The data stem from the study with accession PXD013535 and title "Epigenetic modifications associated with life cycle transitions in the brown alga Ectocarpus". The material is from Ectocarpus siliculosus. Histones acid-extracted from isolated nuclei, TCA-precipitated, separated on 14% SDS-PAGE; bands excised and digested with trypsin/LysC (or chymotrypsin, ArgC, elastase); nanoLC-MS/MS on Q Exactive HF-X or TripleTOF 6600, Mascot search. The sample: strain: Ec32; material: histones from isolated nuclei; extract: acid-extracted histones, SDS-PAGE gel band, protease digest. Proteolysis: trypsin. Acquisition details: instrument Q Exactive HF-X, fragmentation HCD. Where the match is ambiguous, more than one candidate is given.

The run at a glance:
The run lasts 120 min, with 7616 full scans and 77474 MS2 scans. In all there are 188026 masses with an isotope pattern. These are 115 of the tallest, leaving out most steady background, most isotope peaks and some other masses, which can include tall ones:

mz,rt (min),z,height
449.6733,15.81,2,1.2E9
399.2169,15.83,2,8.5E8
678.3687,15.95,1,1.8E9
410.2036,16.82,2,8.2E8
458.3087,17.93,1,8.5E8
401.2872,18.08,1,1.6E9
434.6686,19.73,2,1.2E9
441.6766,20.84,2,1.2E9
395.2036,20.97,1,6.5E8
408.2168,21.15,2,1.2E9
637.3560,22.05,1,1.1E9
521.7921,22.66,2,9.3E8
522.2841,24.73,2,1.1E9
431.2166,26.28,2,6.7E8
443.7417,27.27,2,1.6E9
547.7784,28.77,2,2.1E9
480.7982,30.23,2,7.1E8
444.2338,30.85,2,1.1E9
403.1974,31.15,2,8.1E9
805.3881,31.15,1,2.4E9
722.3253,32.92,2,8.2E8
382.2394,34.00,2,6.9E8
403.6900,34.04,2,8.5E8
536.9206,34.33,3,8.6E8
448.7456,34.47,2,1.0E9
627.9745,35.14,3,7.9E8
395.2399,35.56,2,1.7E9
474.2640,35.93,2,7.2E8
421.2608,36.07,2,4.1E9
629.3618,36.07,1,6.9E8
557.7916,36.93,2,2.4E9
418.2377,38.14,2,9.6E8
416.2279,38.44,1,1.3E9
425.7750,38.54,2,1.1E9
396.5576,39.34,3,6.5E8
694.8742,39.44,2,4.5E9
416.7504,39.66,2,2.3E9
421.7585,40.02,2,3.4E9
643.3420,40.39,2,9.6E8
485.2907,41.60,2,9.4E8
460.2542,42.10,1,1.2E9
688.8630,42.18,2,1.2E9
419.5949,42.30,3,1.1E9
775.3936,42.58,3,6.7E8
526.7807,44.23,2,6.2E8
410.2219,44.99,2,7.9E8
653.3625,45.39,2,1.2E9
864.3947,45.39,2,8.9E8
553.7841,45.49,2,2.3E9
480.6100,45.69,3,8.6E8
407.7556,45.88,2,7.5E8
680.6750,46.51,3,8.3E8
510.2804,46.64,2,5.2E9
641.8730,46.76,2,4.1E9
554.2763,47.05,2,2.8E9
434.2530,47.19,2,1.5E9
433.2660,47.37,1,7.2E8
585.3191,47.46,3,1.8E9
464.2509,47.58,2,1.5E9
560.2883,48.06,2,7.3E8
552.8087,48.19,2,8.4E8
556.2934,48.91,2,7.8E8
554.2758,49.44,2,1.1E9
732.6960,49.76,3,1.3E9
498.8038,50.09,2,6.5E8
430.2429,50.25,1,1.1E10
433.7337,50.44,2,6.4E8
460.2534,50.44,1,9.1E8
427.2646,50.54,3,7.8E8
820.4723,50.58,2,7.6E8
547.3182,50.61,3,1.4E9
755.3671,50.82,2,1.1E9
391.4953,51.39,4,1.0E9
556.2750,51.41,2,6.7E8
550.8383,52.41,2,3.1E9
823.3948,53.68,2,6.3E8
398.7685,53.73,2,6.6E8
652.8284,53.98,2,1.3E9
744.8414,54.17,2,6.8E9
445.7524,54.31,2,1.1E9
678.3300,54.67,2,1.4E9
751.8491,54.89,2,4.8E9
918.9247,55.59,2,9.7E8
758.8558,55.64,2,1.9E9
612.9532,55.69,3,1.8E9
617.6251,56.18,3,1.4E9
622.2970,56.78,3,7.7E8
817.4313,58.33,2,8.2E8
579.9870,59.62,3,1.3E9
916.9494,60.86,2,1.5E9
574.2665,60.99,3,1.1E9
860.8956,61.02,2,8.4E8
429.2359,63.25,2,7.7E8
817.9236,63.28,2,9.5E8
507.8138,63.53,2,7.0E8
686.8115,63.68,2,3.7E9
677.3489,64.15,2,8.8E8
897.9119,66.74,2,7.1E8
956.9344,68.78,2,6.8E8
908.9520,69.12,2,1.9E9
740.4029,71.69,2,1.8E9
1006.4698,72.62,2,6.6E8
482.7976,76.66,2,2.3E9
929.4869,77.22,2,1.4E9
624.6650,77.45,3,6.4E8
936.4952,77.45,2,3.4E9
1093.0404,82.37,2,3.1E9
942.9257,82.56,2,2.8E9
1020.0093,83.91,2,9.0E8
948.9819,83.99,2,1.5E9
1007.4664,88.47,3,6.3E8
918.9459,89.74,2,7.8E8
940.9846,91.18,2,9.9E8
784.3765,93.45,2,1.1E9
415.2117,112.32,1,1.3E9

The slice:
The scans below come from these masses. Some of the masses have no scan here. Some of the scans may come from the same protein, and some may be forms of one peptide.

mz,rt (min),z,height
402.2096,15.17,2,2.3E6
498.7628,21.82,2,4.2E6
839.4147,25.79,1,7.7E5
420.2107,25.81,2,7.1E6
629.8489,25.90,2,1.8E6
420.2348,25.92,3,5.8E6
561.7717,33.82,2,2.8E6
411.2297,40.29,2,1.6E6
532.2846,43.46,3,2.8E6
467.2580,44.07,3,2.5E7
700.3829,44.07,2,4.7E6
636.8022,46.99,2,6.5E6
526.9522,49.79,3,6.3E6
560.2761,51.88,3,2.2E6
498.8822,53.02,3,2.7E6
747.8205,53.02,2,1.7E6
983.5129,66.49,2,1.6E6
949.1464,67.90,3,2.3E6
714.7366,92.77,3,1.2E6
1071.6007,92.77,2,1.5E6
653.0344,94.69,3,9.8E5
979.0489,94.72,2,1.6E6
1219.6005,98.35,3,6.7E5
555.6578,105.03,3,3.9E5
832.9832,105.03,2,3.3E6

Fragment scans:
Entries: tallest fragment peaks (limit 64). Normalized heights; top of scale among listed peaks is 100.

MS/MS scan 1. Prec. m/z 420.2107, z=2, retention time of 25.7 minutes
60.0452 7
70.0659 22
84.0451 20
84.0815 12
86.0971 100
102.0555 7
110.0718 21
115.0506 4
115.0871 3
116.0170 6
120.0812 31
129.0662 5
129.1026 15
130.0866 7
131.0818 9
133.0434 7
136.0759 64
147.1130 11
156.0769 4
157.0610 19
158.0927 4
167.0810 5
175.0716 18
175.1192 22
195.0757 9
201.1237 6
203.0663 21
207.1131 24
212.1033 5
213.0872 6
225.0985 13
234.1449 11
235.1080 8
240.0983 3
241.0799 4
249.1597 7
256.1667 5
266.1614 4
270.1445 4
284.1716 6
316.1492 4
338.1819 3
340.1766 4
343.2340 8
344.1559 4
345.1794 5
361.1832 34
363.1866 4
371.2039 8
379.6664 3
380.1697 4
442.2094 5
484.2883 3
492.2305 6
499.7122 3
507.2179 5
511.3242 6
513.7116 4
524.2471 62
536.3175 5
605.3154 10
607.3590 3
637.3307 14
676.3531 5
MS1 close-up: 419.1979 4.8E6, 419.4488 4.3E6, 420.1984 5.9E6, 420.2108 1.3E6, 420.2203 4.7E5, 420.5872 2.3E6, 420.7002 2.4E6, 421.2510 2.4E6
Match: YAIEESK
Probability: 99%
Also possible: none
Source protein: D-3-phosphoglycerate dehydrogenase (PDGH, D7FLK7)
Explained peaks:
m/z 86.0971: imm. L/I
m/z 136.0759: imm. Y
m/z 207.1131: a2
m/z 84.0451: imm. E-H2O
m/z 129.1026: y1-H2O
m/z 84.0815: imm. K-NH3
m/z 147.1130: y1
m/z 234.1449: y2
m/z 605.3154: y5
m/z 235.1080: b2
m/z 130.0866: y1-NH3
m/z 102.0555: imm. E
m/z 60.0452: imm. S
m/z 492.2305: y4
m/z 676.3531: y6
m/z 345.1794: y3-H2O
m/z 363.1866: y3

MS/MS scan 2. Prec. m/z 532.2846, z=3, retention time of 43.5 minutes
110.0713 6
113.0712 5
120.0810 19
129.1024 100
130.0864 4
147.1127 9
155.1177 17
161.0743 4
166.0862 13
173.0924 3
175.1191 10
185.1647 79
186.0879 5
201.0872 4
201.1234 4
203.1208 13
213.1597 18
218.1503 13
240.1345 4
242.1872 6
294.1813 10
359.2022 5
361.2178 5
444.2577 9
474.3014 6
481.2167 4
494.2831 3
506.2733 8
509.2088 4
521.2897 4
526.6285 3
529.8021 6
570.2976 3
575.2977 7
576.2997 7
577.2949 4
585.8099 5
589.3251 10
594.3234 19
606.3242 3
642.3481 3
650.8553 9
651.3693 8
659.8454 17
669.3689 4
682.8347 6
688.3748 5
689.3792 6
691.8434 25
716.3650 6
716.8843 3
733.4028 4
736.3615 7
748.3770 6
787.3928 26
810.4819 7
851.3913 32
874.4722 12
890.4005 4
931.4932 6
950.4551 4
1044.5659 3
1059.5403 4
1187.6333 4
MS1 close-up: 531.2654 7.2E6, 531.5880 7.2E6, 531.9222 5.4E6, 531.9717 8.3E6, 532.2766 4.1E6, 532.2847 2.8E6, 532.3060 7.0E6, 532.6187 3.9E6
Match: VLGGEGAHGVM[+15.9949]VLSPR
Probability: 90%
Also possible: none
Source protein: D-3-phosphoglycerate dehydrogenase (PDGH, D7FLK7)
Explained peaks:
m/z 185.1647: a2
m/z 691.8434: y14^2
m/z 213.1597: b2
m/z 659.8454: y14-CH4SO^2
m/z 874.4722: y8
m/z 175.1191: y1
m/z 506.2733: y9^2
m/z 810.4819: y8-CH4SO
m/z 110.0713: imm. H
m/z 242.1872: a3
m/z 748.3770: y15^2
m/z 682.8347: y14-H2O^2
m/z 359.2022: y3
m/z 570.2976: y11^2

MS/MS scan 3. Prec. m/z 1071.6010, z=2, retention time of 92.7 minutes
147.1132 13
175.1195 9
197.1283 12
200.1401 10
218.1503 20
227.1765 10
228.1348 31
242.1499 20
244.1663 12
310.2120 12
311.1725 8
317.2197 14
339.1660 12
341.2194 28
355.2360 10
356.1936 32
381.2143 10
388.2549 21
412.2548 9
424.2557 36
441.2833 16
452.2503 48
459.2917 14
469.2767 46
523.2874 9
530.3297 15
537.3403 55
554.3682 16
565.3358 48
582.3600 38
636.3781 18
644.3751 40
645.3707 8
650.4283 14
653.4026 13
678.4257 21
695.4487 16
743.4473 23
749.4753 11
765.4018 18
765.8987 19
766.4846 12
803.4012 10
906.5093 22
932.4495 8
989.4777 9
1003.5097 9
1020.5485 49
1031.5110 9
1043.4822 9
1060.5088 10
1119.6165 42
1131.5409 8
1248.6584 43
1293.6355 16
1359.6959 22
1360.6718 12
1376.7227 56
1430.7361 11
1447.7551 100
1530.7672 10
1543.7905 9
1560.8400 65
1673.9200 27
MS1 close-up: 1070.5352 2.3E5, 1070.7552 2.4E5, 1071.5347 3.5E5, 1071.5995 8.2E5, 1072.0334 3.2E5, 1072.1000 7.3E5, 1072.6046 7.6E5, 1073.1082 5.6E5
Match: GALNLLLAQEVNYVNAAAVAK
Probability: 99%
Also possible: none
Source protein: D-3-phosphoglycerate dehydrogenase (PDGH, D7FLK7)
Explained peaks:
m/z 1447.7551: y14
m/z 1560.8400: y15
m/z 1376.7227: y13
m/z 1020.5485: y10
m/z 452.2503: b5-NH3
m/z 565.3358: b6-NH3
m/z 469.2767: b5
m/z 1248.6584: y12
m/z 1119.6165: y11
m/z 644.3751: y7
m/z 582.3600: b6
m/z 356.1936: b4
m/z 228.1348: int LN
m/z 341.2194: int LNL
m/z 1673.9200: y16
m/z 743.4473: y8
m/z 906.5093: y9
m/z 1359.6959: y13-NH3
m/z 678.4257: b7-NH3
m/z 388.2549: y4
m/z 218.1503: y2
m/z 242.1499: b3
m/z 695.4487: b7
m/z 441.2833: a5
m/z 554.3682: a6
m/z 530.3297: y6
m/z 459.2917: y5
m/z 317.2197: y3
m/z 147.1132: y1
m/z 339.1660: b4-NH3
m/z 766.4846: b8
m/z 1430.7361: y14-NH3
m/z 227.1765: int LL
m/z 200.1401: y2-H2O
m/z 412.2548: int ALNL

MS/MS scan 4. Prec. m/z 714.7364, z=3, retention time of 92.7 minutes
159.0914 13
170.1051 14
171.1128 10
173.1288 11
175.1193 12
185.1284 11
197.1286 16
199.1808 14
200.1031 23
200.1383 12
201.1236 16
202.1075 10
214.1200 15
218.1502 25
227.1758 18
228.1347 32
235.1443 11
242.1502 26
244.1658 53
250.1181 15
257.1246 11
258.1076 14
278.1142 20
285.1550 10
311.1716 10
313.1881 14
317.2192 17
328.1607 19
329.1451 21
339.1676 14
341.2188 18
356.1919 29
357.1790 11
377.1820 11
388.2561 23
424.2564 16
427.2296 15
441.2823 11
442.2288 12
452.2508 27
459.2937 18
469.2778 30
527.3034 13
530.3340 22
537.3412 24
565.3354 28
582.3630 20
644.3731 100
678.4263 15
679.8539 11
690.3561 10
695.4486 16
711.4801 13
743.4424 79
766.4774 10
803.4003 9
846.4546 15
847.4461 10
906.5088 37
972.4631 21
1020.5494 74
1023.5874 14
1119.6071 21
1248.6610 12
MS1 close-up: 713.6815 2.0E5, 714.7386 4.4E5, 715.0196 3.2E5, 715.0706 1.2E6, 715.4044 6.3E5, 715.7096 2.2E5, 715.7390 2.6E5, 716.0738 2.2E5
Same neutral mass as scan 3, at another charge and at about the same time. Shared peaks include scan 3's y4, y5, y6, y7, y8, y9, y10 and y12.
Match: GALNLLLAQEVNYVNAAAVAK
Probability: 99%
Also possible: none
Source protein: D-3-phosphoglycerate dehydrogenase (PDGH, D7FLK7)
Explained peaks:
m/z 644.3731: y7
m/z 743.4424: y8
m/z 1020.5494: y10
m/z 906.5088: y9
m/z 228.1347: int LN
m/z 469.2778: b5
m/z 356.1919: b4
m/z 565.3354: b6-NH3
m/z 452.2508: b5-NH3
m/z 242.1502: b3
m/z 218.1502: y2
m/z 388.2561: y4
m/z 200.1031: int AQ
m/z 530.3340: y6
m/z 329.1451: int AQE
m/z 582.3630: b6
m/z 278.1142: int NY
m/z 328.1607: int NAAA
m/z 341.2188: int LNL
m/z 459.2937: y5
m/z 227.1758: int LL
m/z 317.2192: y3
m/z 201.1236: y2-NH3
m/z 695.4486: b7
m/z 250.1181: int NY-CO
m/z 214.1200: int VN
m/z 678.4263: b7-NH3
m/z 339.1676: b4-NH3
m/z 313.1881: int LAQ
m/z 258.1076: int QE
m/z 199.1808: int LL-CO
m/z 1023.5874: b10
m/z 200.1383: y2-H2O
m/z 1248.6610: y12
m/z 442.2288: int LAQE
m/z 679.8539: y13-H2O^2
m/z 185.1284: int AL
m/z 357.1790: int QEV
m/z 377.1820: int VNY
m/z 257.1246: int NAA
m/z 441.2823: a5
m/z 171.1128: int AV
m/z 766.4774: b8
m/z 285.1550: int VNA

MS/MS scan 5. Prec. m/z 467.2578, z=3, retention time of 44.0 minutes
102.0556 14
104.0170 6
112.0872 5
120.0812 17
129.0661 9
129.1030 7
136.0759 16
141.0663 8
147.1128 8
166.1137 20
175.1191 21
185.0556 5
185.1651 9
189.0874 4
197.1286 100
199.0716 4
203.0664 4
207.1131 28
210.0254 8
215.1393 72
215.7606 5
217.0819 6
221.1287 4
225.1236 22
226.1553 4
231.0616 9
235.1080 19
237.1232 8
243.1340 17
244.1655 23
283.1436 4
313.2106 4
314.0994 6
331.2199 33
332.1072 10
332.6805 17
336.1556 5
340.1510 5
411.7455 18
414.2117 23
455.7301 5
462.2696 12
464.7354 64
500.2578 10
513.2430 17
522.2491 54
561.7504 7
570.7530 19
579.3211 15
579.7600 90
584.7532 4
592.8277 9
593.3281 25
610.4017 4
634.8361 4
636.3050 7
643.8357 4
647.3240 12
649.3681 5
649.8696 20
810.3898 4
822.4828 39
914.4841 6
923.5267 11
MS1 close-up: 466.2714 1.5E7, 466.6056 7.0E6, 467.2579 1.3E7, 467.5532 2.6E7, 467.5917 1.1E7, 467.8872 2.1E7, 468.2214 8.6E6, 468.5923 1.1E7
Match: LESFTPDRPLPK
Probability: 99%
Also possible: none
Source protein: D-3-phosphoglycerate dehydrogenase (PDGH, D7FLK7)
Explained peaks:
m/z 215.1393: a2
m/z 822.4828: y7
m/z 244.1655: y2
m/z 225.1236: b2-H2O
m/z 411.7455: y7^2
m/z 120.0812: imm. F
m/z 243.1340: b2
m/z 579.3211: y10^2
m/z 102.0556: imm. E
m/z 462.2696: y8^2
m/z 923.5267: y8
m/z 147.1128: y1
m/z 129.1030: y1-H2O
m/z 336.1556: int SFT
m/z 112.0872: imm. R-NH3
m/z 643.8357: y11^2
m/z 610.4017: y5
m/z 634.8361: y11-H2O^2
m/z 226.1553: y2-H2O

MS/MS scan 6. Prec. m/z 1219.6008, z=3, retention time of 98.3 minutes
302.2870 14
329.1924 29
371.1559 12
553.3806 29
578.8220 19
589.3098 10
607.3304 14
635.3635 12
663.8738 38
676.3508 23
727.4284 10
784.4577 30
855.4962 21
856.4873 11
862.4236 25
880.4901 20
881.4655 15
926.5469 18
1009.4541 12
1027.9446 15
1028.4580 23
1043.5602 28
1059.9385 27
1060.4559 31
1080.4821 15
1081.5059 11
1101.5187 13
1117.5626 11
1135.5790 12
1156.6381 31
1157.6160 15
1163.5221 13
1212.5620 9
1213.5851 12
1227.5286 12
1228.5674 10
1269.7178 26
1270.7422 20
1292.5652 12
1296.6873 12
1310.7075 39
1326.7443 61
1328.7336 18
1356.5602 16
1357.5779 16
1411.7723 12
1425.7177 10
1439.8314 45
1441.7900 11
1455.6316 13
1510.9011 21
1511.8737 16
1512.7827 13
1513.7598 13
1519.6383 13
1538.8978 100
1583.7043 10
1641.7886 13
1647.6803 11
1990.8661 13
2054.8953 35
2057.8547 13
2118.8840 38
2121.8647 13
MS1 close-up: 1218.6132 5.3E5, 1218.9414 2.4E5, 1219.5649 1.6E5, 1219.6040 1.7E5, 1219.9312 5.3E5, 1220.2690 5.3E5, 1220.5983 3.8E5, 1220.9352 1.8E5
Match: RILGIPDDYLLGIVPASDTGAYEMAM[+31.9898]WSM[+15.9949]LGPR
Probability: 50%
Also possible: RILGIPDDYLLGIVPASDTGAYEM[+31.9898]AMWSM[+15.9949]LGPR 35%
Source protein: D-3-phosphoglycerate dehydrogenase (PDGH, D7FLK7)
Explained peaks for the leading candidate:
m/z 1538.8978: b14
m/z 1326.7443: b12
m/z 1439.8314: b13
m/z 2118.8840: y19
m/z 663.8738: b12^2
m/z 2054.8953: y19-CH4SO
m/z 1156.6381: b10
m/z 553.3806: b5
m/z 329.1924: y3
m/z 1043.5602: b9
m/z 1059.9385: y19^2
m/z 1269.7178: b11
m/z 862.4236: y7
m/z 676.3508: y6
m/z 1510.9011: a14
m/z 880.4901: b8
m/z 578.8220: b10^2
m/z 1356.5602: y11
m/z 1027.9446: y19-CH4SO^2
m/z 1519.6383: y12
m/z 1455.6316: y12-CH4SO
m/z 1213.5851: parent-H2O^3
m/z 635.3635: b11^2
m/z 371.1559: int PASD
m/z 1227.5286: y10
m/z 1647.6803: y14
m/z 1583.7043: y14-CH4SO
m/z 589.3098: y5

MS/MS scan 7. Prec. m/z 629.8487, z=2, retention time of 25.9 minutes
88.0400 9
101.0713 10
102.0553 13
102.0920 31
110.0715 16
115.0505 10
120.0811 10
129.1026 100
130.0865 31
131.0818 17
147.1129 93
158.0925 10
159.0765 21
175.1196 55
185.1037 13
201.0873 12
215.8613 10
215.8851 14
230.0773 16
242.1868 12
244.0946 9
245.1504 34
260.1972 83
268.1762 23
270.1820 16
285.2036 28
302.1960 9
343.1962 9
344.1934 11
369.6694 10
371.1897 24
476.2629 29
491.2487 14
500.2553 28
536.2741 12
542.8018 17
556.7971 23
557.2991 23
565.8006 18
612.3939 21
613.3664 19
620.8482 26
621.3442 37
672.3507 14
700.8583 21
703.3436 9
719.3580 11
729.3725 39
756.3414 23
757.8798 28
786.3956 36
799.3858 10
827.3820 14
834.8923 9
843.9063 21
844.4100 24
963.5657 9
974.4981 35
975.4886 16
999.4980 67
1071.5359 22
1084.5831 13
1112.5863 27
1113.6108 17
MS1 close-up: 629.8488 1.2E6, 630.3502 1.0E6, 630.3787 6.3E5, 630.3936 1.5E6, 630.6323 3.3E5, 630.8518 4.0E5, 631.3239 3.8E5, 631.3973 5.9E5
Match: KRPGWSASELK
Probability: 99%
Also possible: none
Source protein: D-3-phosphoglycerate dehydrogenase (PDGH, D7FLK7)
Explained peaks:
m/z 129.1026: y1-H2O
m/z 147.1129: y1
m/z 260.1972: y2
m/z 999.4980: b9
m/z 621.3442: parent-H2O^2 iso1
m/z 974.4981: y9
m/z 130.0865: y1-NH3
m/z 500.2553: b9^2
m/z 285.2036: b2
m/z 1112.5863: b10
m/z 620.8482: parent-H2O^2
m/z 557.2991: b10^2 iso1
m/z 556.7971: b10^2
m/z 268.1762: b2-NH3
m/z 565.8006: y10^2
m/z 491.2487: b9-H2O^2
m/z 102.0553: imm. E
m/z 242.1868: y2-H2O

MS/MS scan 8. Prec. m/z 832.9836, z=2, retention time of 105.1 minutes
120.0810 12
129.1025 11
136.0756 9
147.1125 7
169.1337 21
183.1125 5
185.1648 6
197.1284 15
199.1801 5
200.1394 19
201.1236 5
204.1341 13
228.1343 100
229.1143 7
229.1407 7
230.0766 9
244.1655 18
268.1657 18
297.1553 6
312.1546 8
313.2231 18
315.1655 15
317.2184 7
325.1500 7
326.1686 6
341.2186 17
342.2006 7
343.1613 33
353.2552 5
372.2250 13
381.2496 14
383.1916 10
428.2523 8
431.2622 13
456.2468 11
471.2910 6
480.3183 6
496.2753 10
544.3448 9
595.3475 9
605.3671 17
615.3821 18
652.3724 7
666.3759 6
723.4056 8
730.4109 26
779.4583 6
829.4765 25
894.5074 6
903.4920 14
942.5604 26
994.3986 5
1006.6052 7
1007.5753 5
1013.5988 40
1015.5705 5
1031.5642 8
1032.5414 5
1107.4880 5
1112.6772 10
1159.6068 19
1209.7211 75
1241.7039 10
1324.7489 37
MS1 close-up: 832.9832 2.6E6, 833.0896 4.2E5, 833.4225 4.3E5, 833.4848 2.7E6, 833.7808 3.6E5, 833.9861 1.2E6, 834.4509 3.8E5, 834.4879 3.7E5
Match: GGIIDPVALVDALNLGK
Probability: 99%
Also possible: none
Source protein: D-3-phosphoglycerate dehydrogenase (PDGH, D7FLK7)
Explained peaks:
m/z 228.1343: b3
m/z 1209.7211: y12
m/z 1013.5988: y10
m/z 1324.7489: y13
m/z 942.5604: y9
m/z 730.4109: y7
m/z 829.4765: y8
m/z 169.1337: int PV-CO
m/z 200.1394: a3
m/z 615.3821: y6
m/z 268.1657: int PVA
m/z 313.2231: a4
m/z 341.2186: b4
m/z 605.3671: y12^2
m/z 197.1284: int PV
m/z 381.2496: int PVAL
m/z 204.1341: y2
m/z 431.2622: y4
m/z 129.1025: y1-H2O
m/z 456.2468: b5
m/z 383.1916: int DPVA
m/z 1112.6772: y11
m/z 595.3475: int PVALVD
m/z 544.3448: y5
m/z 312.1546: int DPV
m/z 428.2523: a5
m/z 723.4056: b8
m/z 147.1125: y1
m/z 342.2006: int IID
m/z 652.3724: b7
m/z 317.2184: y3
m/z 480.3183: int PVALV
m/z 326.1686: int IDP

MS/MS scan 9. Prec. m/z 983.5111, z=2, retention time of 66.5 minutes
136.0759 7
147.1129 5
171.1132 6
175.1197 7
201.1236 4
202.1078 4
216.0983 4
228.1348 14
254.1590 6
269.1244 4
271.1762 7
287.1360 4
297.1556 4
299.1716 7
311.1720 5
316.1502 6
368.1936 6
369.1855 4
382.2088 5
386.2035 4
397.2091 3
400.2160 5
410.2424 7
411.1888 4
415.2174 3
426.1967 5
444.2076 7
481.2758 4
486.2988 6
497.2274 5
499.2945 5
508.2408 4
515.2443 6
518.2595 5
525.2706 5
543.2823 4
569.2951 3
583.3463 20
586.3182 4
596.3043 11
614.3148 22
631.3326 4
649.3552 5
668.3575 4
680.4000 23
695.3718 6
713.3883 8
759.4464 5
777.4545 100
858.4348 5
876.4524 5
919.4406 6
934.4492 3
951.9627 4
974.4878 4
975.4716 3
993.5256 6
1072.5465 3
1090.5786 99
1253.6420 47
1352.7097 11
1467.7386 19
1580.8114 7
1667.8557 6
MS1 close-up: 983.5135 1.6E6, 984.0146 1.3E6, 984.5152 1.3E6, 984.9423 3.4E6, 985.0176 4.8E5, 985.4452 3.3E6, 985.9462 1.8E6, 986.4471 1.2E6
Match: VAGASLDVYPSEPPPPELK
Probability: 99%
Also possible: none
Source protein: D-3-phosphoglycerate dehydrogenase (PDGH, D7FLK7)
Explained peaks:
m/z 777.4545: y7
m/z 1090.5786: y10
m/z 1253.6420: y11
m/z 680.4000: y6
m/z 614.3148: b7
m/z 583.3463: y5
m/z 1467.7386: y13
m/z 228.1348: b3
m/z 1352.7097: y12
m/z 596.3043: b7-H2O
m/z 713.3883: b8
m/z 299.1716: b4
m/z 271.1762: a4
m/z 136.0759: imm. Y
m/z 1580.8114: y14
m/z 316.1502: int SLD
m/z 695.3718: b8-H2O
m/z 368.1936: b5-H2O
m/z 1667.8557: y15
m/z 171.1132: b2
m/z 993.5256: y9
m/z 876.4524: b9
m/z 759.4464: y7-H2O
m/z 858.4348: b9-H2O
m/z 147.1129: y1
m/z 518.2595: int PPPPE
m/z 386.2035: b5
m/z 481.2758: b6-H2O
m/z 201.1236: int SL
m/z 508.2408: int PSEPP
m/z 216.0983: int GAS
m/z 411.1888: int PSEP
m/z 586.3182: a7
m/z 287.1360: int AGAS
m/z 415.2174: int SLDV

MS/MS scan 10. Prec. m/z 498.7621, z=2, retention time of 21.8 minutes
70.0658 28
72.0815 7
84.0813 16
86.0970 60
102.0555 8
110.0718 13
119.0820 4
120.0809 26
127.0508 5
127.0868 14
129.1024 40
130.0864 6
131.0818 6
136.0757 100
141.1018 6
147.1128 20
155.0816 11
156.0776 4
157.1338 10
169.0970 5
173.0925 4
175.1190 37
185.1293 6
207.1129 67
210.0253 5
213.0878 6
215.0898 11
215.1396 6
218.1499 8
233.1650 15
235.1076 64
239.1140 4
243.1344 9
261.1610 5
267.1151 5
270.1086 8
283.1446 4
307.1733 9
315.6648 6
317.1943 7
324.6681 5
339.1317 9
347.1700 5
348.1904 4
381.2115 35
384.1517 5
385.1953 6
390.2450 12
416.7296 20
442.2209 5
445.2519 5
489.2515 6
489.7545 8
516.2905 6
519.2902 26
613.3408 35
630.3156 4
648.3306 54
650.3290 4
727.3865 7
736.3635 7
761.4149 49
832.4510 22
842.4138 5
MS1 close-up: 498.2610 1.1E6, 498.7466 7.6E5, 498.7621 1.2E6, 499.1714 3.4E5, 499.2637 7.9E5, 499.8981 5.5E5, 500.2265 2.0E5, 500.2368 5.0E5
Match: YAIEESKR isolated at M+1
Probability: 99%
Also possible: none
Source protein: D-3-phosphoglycerate dehydrogenase (PDGH, D7FLK7)
Explained peaks:
m/z 136.0757: imm. Y
m/z 207.1129: a2
m/z 235.1076: b2
m/z 86.0970: imm. L/I
m/z 648.3306: y5
m/z 761.4149: y6
m/z 175.1190: y1
m/z 381.2115: y6^2
m/z 519.2902: y4
m/z 832.4510: y7
m/z 416.7296: y7^2
m/z 84.0813: imm. K-NH3
m/z 390.2450: y3
m/z 157.1338: int AI-CO
m/z 243.1344: int IE
m/z 102.0555: imm. E
m/z 489.7545: parent-H2O^2 iso1
m/z 315.6648: y5-H2O^2
m/z 489.2515: parent-H2O^2
m/z 185.1293: int AI
m/z 215.1396: int IE-CO
m/z 324.6681: y5^2
m/z 630.3156: y5-H2O
m/z 348.1904: b3

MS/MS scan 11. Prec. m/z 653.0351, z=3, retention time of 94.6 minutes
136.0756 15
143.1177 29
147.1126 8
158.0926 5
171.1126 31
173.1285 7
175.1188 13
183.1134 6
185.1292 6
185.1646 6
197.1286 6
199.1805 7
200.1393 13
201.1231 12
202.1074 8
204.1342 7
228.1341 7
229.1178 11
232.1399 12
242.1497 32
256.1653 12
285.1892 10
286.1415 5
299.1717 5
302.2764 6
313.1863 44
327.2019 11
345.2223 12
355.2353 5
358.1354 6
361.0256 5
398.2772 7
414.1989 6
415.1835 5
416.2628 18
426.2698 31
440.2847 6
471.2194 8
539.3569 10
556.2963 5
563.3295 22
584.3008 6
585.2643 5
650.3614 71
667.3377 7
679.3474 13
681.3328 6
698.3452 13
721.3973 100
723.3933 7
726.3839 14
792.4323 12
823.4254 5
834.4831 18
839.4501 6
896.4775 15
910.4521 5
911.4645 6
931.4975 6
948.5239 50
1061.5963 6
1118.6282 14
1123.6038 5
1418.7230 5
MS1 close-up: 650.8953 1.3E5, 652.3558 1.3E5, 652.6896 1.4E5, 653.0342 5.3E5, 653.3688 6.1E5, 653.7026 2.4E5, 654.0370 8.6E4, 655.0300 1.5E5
Match: AVAAILGDQGINIASFALGR
Probability: 99%
Also possible: none
Source protein: D-3-phosphoglycerate dehydrogenase (PDGH, D7FLK7)
Explained peaks:
m/z 721.3973: y7
m/z 650.3614: y6
m/z 948.5239: y9
m/z 313.1863: b4
m/z 242.1497: b3
m/z 171.1126: b2
m/z 426.2698: b5
m/z 143.1177: a2
m/z 563.3295: y5
m/z 834.4831: y8
m/z 416.2628: y4
m/z 896.4775: b10
m/z 1118.6282: y11
m/z 175.1188: y1
m/z 200.1393: int IN-CO
m/z 256.1653: int AAI
m/z 345.2223: y3
m/z 232.1399: y2
m/z 539.3569: b6
m/z 285.1892: a4
m/z 398.2772: a5
m/z 228.1341: int IN
m/z 358.1354: int GDQG
m/z 185.1292: int AI
m/z 931.4975: y9-NH3
m/z 1061.5963: y10
m/z 414.1989: int LGDQ
m/z 286.1415: int LGD
m/z 158.0926: y1-NH3
m/z 355.2353: int VAAI
m/z 1418.7230: y14
m/z 299.1717: int QGI
m/z 1123.6038: b12

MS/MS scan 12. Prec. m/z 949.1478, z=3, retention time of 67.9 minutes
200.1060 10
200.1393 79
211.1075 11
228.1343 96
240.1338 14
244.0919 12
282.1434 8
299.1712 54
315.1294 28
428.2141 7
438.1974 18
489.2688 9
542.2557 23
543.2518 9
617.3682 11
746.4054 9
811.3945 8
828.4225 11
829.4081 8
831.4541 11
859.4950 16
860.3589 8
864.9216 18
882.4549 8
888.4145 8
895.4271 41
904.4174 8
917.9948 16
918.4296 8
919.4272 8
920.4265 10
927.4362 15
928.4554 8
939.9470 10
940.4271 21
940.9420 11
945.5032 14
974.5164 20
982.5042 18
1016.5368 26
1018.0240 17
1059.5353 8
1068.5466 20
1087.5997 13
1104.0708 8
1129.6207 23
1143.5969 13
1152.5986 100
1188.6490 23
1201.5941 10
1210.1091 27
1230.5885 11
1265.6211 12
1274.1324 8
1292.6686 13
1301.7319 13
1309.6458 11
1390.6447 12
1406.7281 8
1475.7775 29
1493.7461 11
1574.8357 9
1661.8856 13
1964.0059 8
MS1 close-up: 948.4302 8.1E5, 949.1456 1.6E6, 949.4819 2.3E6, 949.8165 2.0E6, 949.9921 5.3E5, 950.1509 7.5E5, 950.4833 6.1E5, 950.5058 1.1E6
Match: NLAQDPATASNTSVC[+71.0371]LTLDLEKDQVK
Probability: 90%
Also possible: none
Source protein: D-3-phosphoglycerate dehydrogenase (PDGH, D7FLK7)
Explained peaks:
m/z 1152.5986: y21^2
m/z 228.1343: b2
m/z 200.1393: a2
m/z 299.1712: b3
m/z 1475.7775: y12
m/z 315.1294: int AQD
m/z 1210.1091: y22^2
m/z 542.2557: b5
m/z 1188.6490: y10
m/z 974.5164: y8
m/z 1068.5466: y19^2
m/z 982.5042: y17^2
m/z 1018.0240: y18^2
m/z 859.4950: y7
m/z 1143.5969: y21-H2O^2
m/z 1087.5997: y9
m/z 1661.8856: y14
m/z 1301.7319: y11
m/z 244.0919: int QD
m/z 1265.6211: y23-NH3^2
m/z 1309.6458: y24^2
m/z 211.1075: b2-NH3
m/z 617.3682: y5
m/z 831.4541: y14^2
m/z 1201.5941: y22-NH3^2
m/z 489.2688: y4
m/z 1574.8357: y13
m/z 746.4054: y6
m/z 282.1434: b3-NH3
m/z 1059.5353: y19-H2O^2
m/z 811.3945: b8
m/z 1964.0059: y17
m/z 1274.1324: y23^2
m/z 1104.0708: y20^2
m/z 428.2141: int LAQD

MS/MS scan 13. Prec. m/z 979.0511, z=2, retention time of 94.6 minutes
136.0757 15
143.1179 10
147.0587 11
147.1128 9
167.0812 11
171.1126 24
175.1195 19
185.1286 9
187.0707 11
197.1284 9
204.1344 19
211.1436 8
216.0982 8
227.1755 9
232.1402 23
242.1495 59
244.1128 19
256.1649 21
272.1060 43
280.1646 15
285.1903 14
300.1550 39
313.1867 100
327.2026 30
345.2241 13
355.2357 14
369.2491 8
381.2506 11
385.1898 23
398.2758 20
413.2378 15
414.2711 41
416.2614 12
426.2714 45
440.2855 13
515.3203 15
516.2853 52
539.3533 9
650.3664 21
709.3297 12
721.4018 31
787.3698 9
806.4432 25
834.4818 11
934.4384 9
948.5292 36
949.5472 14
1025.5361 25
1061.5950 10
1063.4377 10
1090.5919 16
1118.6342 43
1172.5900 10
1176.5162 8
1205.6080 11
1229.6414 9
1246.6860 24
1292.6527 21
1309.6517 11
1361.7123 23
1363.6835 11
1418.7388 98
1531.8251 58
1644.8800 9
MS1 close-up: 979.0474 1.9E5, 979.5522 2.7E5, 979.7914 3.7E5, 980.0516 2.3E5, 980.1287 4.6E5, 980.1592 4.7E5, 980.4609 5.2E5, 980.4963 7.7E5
Same neutral mass as scan 11, in a different charge state and at about the same time. Shared peaks include that scan's y4, y6, y7, y8, y9, y10, y11 and y14.
Match: AVAAILGDQGINIASFALGR
Probability: 99%
Also possible: none
Source protein: D-3-phosphoglycerate dehydrogenase (PDGH, D7FLK7)
Explained peaks:
m/z 313.1867: b4
m/z 1418.7388: y14
m/z 242.1495: b3
m/z 1531.8251: y15
m/z 426.2714: b5
m/z 1118.6342: y11
m/z 948.5292: y9
m/z 721.4018: y7
m/z 1246.6860: y12
m/z 171.1126: b2
m/z 1361.7123: y13
m/z 232.1402: y2
m/z 256.1649: int AAI
m/z 650.3664: y6
m/z 398.2758: a5
m/z 175.1195: y1
m/z 355.2357: int VAAI
m/z 285.1903: a4
m/z 345.2241: y3
m/z 416.2614: y4
m/z 834.4818: y8
m/z 143.1179: a2
m/z 1061.5950: y10
m/z 1644.8800: y16
m/z 539.3533: b6
m/z 185.1286: int AI
m/z 227.1755: int IL
m/z 369.2491: int AAIL

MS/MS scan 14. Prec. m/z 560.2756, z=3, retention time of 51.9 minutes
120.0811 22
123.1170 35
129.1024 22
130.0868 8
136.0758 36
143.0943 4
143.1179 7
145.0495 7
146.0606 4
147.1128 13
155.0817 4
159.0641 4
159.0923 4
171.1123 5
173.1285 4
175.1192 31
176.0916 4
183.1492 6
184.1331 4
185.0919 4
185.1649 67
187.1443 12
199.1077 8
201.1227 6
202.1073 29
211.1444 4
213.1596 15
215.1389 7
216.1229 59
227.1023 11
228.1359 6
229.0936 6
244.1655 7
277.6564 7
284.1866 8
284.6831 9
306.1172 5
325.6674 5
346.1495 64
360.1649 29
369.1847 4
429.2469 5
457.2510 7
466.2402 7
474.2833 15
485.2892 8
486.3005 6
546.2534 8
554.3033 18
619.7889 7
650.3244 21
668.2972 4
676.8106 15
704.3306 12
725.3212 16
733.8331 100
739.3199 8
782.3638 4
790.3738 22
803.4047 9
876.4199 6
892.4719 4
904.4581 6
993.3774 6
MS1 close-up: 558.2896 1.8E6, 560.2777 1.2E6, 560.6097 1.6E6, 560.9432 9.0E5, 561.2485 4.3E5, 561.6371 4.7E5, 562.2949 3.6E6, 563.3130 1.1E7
Match: VINNFC[+57.0215]GERDWIR
Probability: 99%
Also possible: none
Source protein: D-3-phosphoglycerate dehydrogenase (PDGH, D7FLK7)
Explained peaks:
m/z 733.8331: y11^2
m/z 185.1649: a2
m/z 175.1192: y1
m/z 120.0811: imm. F
m/z 790.3738: y12^2
m/z 725.3212: y11-NH3^2
m/z 474.2833: y3
m/z 676.8106: y10^2
m/z 213.1596: b2
m/z 546.2534: y8^2
m/z 619.7889: y9^2
m/z 466.2402: y7^2
m/z 457.2510: y3-NH3
m/z 668.2972: y10-NH3^2
m/z 159.0923: imm. W

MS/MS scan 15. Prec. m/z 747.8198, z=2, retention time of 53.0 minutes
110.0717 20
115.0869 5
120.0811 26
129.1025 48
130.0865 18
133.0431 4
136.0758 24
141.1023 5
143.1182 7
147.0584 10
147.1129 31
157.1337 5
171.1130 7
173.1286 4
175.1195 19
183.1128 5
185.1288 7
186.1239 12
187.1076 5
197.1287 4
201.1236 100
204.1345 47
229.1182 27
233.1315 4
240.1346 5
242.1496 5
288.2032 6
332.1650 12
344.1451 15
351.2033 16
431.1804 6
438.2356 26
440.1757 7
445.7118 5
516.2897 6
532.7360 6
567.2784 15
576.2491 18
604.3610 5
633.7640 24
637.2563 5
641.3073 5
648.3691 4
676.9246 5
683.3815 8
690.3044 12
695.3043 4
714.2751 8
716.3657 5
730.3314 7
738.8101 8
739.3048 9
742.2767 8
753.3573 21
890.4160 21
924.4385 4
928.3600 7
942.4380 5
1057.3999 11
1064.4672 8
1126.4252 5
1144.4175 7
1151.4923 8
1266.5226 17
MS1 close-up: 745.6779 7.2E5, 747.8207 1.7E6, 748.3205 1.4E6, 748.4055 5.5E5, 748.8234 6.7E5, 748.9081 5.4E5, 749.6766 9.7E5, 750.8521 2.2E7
Match: DIDSC[+71.0371]HWESFGK
Probability: 90%
Also possible: none
Source protein: D-3-phosphoglycerate dehydrogenase (PDGH, D7FLK7)
Explained peaks:
m/z 201.1236: a2
m/z 129.1025: y1-H2O
m/z 204.1345: y2
m/z 147.1129: y1
m/z 229.1182: b2
m/z 120.0811: imm. F
m/z 438.2356: y4
m/z 633.7640: y10^2
m/z 890.4160: y7
m/z 753.3573: y6
m/z 110.0717: imm. H
m/z 130.0865: y1-NH3
m/z 576.2491: y9^2
m/z 1266.5226: y10
m/z 351.2033: y3
m/z 344.1451: b3
m/z 567.2784: y5
m/z 690.3044: y11^2
m/z 186.1239: y2-H2O
m/z 1057.3999: b8
m/z 739.3048: parent-NH3^2
m/z 742.2767: b6
m/z 1064.4672: y8
m/z 1151.4923: y9
m/z 738.8101: parent-H2O^2
m/z 928.3600: b7
m/z 532.7360: y8^2
m/z 431.1804: b4
m/z 187.1076: y2-NH3
m/z 445.7118: y7^2
m/z 1126.4252: b9-H2O
m/z 637.2563: b10-H2O^2

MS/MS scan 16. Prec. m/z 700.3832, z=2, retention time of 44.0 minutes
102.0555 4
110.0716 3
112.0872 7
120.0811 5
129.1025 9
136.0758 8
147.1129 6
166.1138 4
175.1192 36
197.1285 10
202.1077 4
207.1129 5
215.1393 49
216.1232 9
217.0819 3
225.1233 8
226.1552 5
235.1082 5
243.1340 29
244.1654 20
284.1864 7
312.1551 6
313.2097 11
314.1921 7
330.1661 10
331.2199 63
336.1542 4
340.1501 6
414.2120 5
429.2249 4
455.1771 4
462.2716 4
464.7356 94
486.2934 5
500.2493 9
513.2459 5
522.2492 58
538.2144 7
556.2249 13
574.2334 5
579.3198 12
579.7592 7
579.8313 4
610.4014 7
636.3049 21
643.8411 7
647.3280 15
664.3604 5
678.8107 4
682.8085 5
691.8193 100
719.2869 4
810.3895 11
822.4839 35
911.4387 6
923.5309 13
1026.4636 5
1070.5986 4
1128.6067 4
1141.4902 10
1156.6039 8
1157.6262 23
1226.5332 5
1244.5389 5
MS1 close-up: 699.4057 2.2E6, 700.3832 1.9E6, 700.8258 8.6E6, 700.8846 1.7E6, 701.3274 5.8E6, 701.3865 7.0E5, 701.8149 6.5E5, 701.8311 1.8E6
The same neutral mass as scan 5, in a different charge state and at about the same time. Recurring here: that scan's y1, y2, y5, y7, y8, y8^2, y10^2 and y11^2.
Match: LESFTPDRPLPK
Probability: 99%
Also possible: none
Source protein: D-3-phosphoglycerate dehydrogenase (PDGH, D7FLK7)
Explained peaks:
m/z 215.1393: a2
m/z 822.4839: y7
m/z 243.1340: b2
m/z 1157.6262: y10
m/z 244.1654: y2
m/z 923.5309: y8
m/z 579.3198: y10^2
m/z 330.1661: b3
m/z 129.1025: y1-H2O
m/z 1156.6039: b10
m/z 225.1233: b2-H2O
m/z 112.0872: imm. R-NH3
m/z 643.8411: y11^2
m/z 610.4014: y5
m/z 147.1129: y1
m/z 312.1551: b3-H2O
m/z 120.0811: imm. F
m/z 226.1552: y2-H2O
m/z 102.0555: imm. E
m/z 1070.5986: y9
m/z 336.1542: int SFT
m/z 1128.6067: a10
m/z 462.2716: y8^2

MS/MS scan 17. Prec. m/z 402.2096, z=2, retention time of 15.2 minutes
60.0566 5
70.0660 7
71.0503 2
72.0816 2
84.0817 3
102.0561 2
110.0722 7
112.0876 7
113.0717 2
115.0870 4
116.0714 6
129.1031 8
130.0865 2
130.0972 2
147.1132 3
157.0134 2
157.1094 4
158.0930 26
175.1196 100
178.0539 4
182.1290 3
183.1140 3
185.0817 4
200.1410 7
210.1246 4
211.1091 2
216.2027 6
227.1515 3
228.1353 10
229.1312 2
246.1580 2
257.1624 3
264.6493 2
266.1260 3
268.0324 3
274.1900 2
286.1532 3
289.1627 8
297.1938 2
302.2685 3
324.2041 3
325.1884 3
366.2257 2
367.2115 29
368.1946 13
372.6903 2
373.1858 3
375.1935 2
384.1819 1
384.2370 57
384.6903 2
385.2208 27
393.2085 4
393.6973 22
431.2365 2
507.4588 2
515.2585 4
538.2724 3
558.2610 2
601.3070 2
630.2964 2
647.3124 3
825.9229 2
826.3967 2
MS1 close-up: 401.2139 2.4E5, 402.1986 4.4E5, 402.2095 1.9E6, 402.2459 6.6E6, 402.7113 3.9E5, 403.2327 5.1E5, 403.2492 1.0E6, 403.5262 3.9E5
Match: RSEANAR
Probability: 85%
Also possible: another sequence or form 15%
Source protein: D-3-phosphoglycerate dehydrogenase (PDGH, D7FLK7)
Explained peaks:
m/z 175.1196: y1
m/z 158.0930: y1-NH3
m/z 393.6973: parent-NH3^2
m/z 112.0876: imm. R-NH3
m/z 393.2085: parent-H2O^2
m/z 157.1094: y1-H2O
m/z 647.3124: y6
m/z 373.1858: b3
m/z 558.2610: b5
m/z 229.1312: y2-NH3
m/z 431.2365: y4
m/z 630.2964: y6-NH3
m/z 102.0561: imm. E
m/z 246.1580: y2

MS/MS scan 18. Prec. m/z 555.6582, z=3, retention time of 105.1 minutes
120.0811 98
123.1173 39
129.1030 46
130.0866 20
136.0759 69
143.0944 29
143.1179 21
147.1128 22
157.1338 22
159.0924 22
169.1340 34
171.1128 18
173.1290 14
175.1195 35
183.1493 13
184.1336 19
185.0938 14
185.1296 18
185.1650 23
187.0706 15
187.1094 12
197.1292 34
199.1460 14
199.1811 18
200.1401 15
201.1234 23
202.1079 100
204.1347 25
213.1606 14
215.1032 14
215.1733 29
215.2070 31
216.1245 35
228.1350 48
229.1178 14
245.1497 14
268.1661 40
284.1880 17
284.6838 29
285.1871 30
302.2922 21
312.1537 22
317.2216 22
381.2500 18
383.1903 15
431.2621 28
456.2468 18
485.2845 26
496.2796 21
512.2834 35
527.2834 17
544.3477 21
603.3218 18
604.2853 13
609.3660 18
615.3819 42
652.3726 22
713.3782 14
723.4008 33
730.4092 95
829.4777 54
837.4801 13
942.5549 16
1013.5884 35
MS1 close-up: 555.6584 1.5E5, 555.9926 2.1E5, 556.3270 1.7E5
The same neutral mass as scan 8, in a different charge state and at about the same time. Shared peaks include that scan's y3, y4, y5, y6, y7, y8, y9 and y10.
Match: GGIIDPVALVDALNLGK
Probability: 99%
Also possible: none
Source protein: D-3-phosphoglycerate dehydrogenase (PDGH, D7FLK7)
Explained peaks:
m/z 730.4092: y7
m/z 829.4777: y8
m/z 228.1350: b3
m/z 129.1030: y1-H2O
m/z 615.3819: y6
m/z 268.1661: int PVA
m/z 1013.5884: y10
m/z 723.4008: b8
m/z 431.2621: y4
m/z 204.1347: y2
m/z 652.3726: b7
m/z 317.2216: y3
m/z 312.1537: int DPV
m/z 147.1128: y1
m/z 544.3477: y5
m/z 130.0866: y1-NH3
m/z 381.2500: int PVAL
m/z 456.2468: b5
m/z 942.5549: y9
m/z 383.1903: int DPVA
m/z 200.1401: a3
m/z 713.3782: y7-NH3
m/z 187.1094: y2-NH3

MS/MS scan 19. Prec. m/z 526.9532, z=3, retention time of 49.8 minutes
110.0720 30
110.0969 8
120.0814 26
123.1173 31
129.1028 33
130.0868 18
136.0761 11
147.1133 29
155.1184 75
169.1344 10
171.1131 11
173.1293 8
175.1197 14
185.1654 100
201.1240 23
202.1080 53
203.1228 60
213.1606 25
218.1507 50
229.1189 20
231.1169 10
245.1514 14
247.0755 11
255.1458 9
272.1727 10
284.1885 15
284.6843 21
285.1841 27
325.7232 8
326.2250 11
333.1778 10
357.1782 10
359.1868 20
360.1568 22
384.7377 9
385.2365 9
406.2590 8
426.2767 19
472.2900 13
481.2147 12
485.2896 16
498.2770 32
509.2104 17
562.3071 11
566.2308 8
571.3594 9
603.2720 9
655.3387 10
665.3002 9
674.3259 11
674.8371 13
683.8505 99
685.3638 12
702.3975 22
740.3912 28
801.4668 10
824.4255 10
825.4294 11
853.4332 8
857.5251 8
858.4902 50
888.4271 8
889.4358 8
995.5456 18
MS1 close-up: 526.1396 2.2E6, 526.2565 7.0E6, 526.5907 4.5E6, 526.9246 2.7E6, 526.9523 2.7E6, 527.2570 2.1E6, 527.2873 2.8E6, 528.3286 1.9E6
Relative to scan 2, this peptide measures about 15.99 Da lighter. Shared peaks include that scan's b2 and y1. Shifted by that mass, divided by the ion's charge: that scan's y8 to 858.4902, y9^2 to 498.2770, y11^2 to 562.3071, y14^2 to 683.8505, y15^2 to 740.3912.
Match: VLGGEGAHGVMVLSPR
Probability: 99%
Also possible: none
Source protein: D-3-phosphoglycerate dehydrogenase (PDGH, D7FLK7)
Explained peaks:
m/z 185.1654: a2
m/z 683.8505: y14^2
m/z 858.4902: y8
m/z 498.2770: y9^2
m/z 110.0720: imm. H
m/z 740.3912: y15^2
m/z 213.1606: b2
m/z 702.3975: y6
m/z 995.5456: y9
m/z 175.1197: y1
m/z 472.2900: y4
m/z 562.3071: y11^2
m/z 357.1782: int LGGE
m/z 272.1727: y2
m/z 655.3387: y13^2
m/z 801.4668: y7
m/z 255.1458: y2-NH3
m/z 571.3594: y5

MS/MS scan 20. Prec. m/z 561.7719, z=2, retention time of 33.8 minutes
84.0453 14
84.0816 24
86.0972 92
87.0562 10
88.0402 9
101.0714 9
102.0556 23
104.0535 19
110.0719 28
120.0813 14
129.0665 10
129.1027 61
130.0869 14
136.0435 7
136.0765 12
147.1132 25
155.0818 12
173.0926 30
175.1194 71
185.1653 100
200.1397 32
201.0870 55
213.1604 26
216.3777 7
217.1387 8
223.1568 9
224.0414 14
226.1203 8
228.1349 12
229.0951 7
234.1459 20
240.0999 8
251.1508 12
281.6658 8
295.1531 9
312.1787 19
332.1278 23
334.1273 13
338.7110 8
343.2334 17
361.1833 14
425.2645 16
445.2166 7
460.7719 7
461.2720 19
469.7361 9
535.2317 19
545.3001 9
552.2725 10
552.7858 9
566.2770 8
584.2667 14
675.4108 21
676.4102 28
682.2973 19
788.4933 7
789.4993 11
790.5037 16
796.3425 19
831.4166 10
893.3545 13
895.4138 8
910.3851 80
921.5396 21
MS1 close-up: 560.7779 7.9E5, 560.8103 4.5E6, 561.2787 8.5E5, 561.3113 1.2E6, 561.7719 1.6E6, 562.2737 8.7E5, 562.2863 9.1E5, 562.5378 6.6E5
Match: VINNFC[+71.0371]GER
Probability: 90%
Also possible: none
Source protein: D-3-phosphoglycerate dehydrogenase (PDGH, D7FLK7)
Explained peaks:
m/z 185.1653: a2
m/z 86.0972: imm. L/I
m/z 910.3851: y7
m/z 175.1194: y1
m/z 213.1604: b2
m/z 102.0556: imm. E
m/z 535.2317: y4
m/z 796.3425: y6
m/z 682.2973: y5
m/z 361.1833: y3
m/z 120.0813: imm. F
m/z 84.0453: imm. E-H2O
m/z 893.3545: y7-NH3
m/z 87.0562: imm. N

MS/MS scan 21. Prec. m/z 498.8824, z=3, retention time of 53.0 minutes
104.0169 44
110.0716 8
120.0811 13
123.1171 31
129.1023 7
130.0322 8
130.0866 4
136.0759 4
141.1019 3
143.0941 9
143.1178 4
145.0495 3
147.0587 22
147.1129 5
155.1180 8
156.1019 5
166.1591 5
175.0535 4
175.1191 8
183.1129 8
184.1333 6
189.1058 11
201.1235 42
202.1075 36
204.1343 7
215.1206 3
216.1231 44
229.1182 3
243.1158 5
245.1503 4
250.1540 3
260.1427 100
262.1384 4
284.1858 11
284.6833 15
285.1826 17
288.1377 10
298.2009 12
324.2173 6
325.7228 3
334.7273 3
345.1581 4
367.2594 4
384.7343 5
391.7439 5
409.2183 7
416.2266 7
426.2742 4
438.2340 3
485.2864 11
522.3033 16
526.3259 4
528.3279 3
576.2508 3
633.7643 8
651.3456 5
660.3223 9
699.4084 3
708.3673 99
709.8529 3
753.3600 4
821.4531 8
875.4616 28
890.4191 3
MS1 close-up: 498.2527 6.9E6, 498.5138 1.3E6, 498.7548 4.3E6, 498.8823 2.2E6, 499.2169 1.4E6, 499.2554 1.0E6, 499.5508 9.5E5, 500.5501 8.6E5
Match: DIDSC[+71.0371]HWESFGK
Probability: 40%
Also possible: another sequence or form 60%
Source protein: D-3-phosphoglycerate dehydrogenase (PDGH, D7FLK7), if the peptide is right
Explained peaks:
m/z 201.1235: a2
m/z 120.0811: imm. F
m/z 110.0716: imm. H
m/z 633.7643: y10^2
m/z 204.1343: y2
m/z 129.1023: y1-H2O
m/z 147.1129: y1
m/z 130.0866: y1-NH3
m/z 753.3600: y6
m/z 576.2508: y9^2
m/z 229.1182: b2
m/z 438.2340: y4
m/z 890.4191: y7

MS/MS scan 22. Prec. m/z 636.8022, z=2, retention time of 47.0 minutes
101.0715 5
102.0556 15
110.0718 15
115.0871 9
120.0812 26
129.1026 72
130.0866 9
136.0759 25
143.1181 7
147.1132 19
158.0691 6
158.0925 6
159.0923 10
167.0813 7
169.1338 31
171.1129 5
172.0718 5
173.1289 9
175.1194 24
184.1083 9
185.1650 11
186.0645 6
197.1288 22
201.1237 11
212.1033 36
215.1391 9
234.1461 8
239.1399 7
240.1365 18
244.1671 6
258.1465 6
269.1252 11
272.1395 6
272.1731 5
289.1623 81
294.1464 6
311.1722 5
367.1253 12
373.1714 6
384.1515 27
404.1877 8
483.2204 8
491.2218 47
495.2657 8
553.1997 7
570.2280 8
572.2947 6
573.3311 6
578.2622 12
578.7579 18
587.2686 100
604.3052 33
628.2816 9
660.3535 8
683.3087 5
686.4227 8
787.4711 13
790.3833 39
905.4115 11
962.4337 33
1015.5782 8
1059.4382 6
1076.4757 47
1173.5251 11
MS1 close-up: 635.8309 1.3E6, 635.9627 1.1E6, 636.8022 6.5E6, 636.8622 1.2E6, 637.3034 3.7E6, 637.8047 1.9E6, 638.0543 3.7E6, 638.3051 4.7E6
Match: VPNGDWISDNR
Probability: 99%
Also possible: none
Source protein: D-3-phosphoglycerate dehydrogenase (PDGH, D7FLK7)
Explained peaks:
m/z 587.2686: y10^2
m/z 289.1623: y2
m/z 1076.4757: y9
m/z 491.2218: y4
m/z 790.3833: y6
m/z 212.1033: int PN
m/z 962.4337: y8
m/z 604.3052: y5
m/z 169.1338: a2
m/z 384.1515: int PNGD
m/z 175.1194: y1
m/z 197.1288: b2
m/z 578.7579: y10-NH3^2
m/z 578.2622: y10-H2O^2
m/z 269.1252: int PNG
m/z 905.4115: y7
m/z 1173.5251: y10
m/z 201.1237: int IS
m/z 159.0923: imm. W
m/z 184.1083: int PN-CO
m/z 173.1289: int IS-CO
m/z 483.2204: b5
m/z 404.1877: y3
m/z 570.2280: int PNGDW
m/z 294.1464: b3-NH3
m/z 158.0925: y1-NH3
m/z 311.1722: b3
m/z 172.0718: int NG
Likely also present: EKDITLSLTPR (2+), giving b2 258.1465, y2 272.1731, b3 373.1714, y6 686.4227, y7 787.4711, y9 1015.5782

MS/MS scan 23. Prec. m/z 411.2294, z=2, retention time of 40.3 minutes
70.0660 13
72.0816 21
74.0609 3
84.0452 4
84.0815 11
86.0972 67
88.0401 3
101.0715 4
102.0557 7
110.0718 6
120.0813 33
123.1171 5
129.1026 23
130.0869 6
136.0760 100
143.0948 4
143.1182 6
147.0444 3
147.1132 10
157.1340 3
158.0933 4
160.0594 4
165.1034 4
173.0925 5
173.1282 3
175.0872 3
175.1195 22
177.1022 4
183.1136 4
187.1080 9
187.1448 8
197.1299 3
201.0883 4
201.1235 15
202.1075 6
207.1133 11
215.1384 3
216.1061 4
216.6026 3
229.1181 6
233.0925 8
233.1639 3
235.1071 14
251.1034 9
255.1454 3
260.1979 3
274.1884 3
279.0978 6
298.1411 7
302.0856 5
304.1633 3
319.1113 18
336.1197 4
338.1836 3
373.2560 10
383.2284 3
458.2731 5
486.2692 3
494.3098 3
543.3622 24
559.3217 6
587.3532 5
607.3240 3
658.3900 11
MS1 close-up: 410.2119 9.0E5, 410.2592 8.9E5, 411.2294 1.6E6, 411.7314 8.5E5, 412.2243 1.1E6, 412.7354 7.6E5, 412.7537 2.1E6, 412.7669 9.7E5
Match: YDGLVVR
Probability: 99%
Also possible: none
Source protein: D-3-phosphoglycerate dehydrogenase (PDGH, D7FLK7)
Explained peaks:
m/z 136.0760: imm. Y
m/z 86.0972: imm. L/I
m/z 543.3622: y5
m/z 175.1195: y1
m/z 72.0816: imm. V
m/z 658.3900: y6
m/z 373.2560: y3
m/z 251.1034: a2
m/z 279.0978: b2
m/z 336.1197: b3
m/z 158.0933: y1-NH3
m/z 274.1884: y2
m/z 88.0401: imm. D

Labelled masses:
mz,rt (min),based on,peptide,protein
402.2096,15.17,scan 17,RSEANAR,PDGH
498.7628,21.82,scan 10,YAIEESKR isolated at M+1,PDGH
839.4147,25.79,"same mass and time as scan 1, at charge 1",YAIEESK,PDGH
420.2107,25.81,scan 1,YAIEESK,PDGH
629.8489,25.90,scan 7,KRPGWSASELK,PDGH
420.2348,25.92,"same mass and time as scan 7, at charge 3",KRPGWSASELK,PDGH
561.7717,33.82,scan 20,VINNFC[+71.0371]GER,PDGH
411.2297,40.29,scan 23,YDGLVVR,PDGH
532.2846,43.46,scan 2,VLGGEGAHGVM[+15.9949]VLSPR,PDGH
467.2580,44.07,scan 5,LESFTPDRPLPK,PDGH
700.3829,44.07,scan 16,LESFTPDRPLPK,PDGH
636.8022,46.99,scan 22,VPNGDWISDNR,PDGH
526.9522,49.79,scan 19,VLGGEGAHGVMVLSPR,PDGH
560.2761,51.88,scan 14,VINNFC[+57.0215]GERDWIR,PDGH
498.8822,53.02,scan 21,DIDSC[+71.0371]HWESFGK (only a guess),"PDGH, if the peptide is right"
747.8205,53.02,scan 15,DIDSC[+71.0371]HWESFGK,PDGH
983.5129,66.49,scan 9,VAGASLDVYPSEPPPPELK,PDGH
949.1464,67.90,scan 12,NLAQDPATASNTSVC[+71.0371]LTLDLEKDQVK,PDGH
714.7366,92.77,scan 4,GALNLLLAQEVNYVNAAAVAK,PDGH
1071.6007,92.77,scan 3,GALNLLLAQEVNYVNAAAVAK,PDGH
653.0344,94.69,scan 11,AVAAILGDQGINIASFALGR,PDGH
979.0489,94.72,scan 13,AVAAILGDQGINIASFALGR,PDGH
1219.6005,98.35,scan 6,RILGIPDDYLLGIVPASDTGAYEMAM[+31.9898]WSM[+15.9949]LGPR (site uncertain),PDGH
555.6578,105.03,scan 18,GGIIDPVALVDALNLGK,PDGH
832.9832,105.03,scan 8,GGIIDPVALVDALNLGK,PDGH

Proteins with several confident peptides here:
- Scans 1, 2, 3, 4, 5, 6, 7, 8, 9, 10, 11, 12, 13, 14, 15, 16, 17, 18, 19, 20, 22 and 23: 17 peptides of D-3-phosphoglycerate dehydrogenase (PDGH, D7FLK7). These scans cover residues 83-89, 272-307, 412-432, 511-530, 611-621, 640-691, 742-752, 784-799, 804-815 and 865-910 of its 965 residues. Scan 21 may belong here too.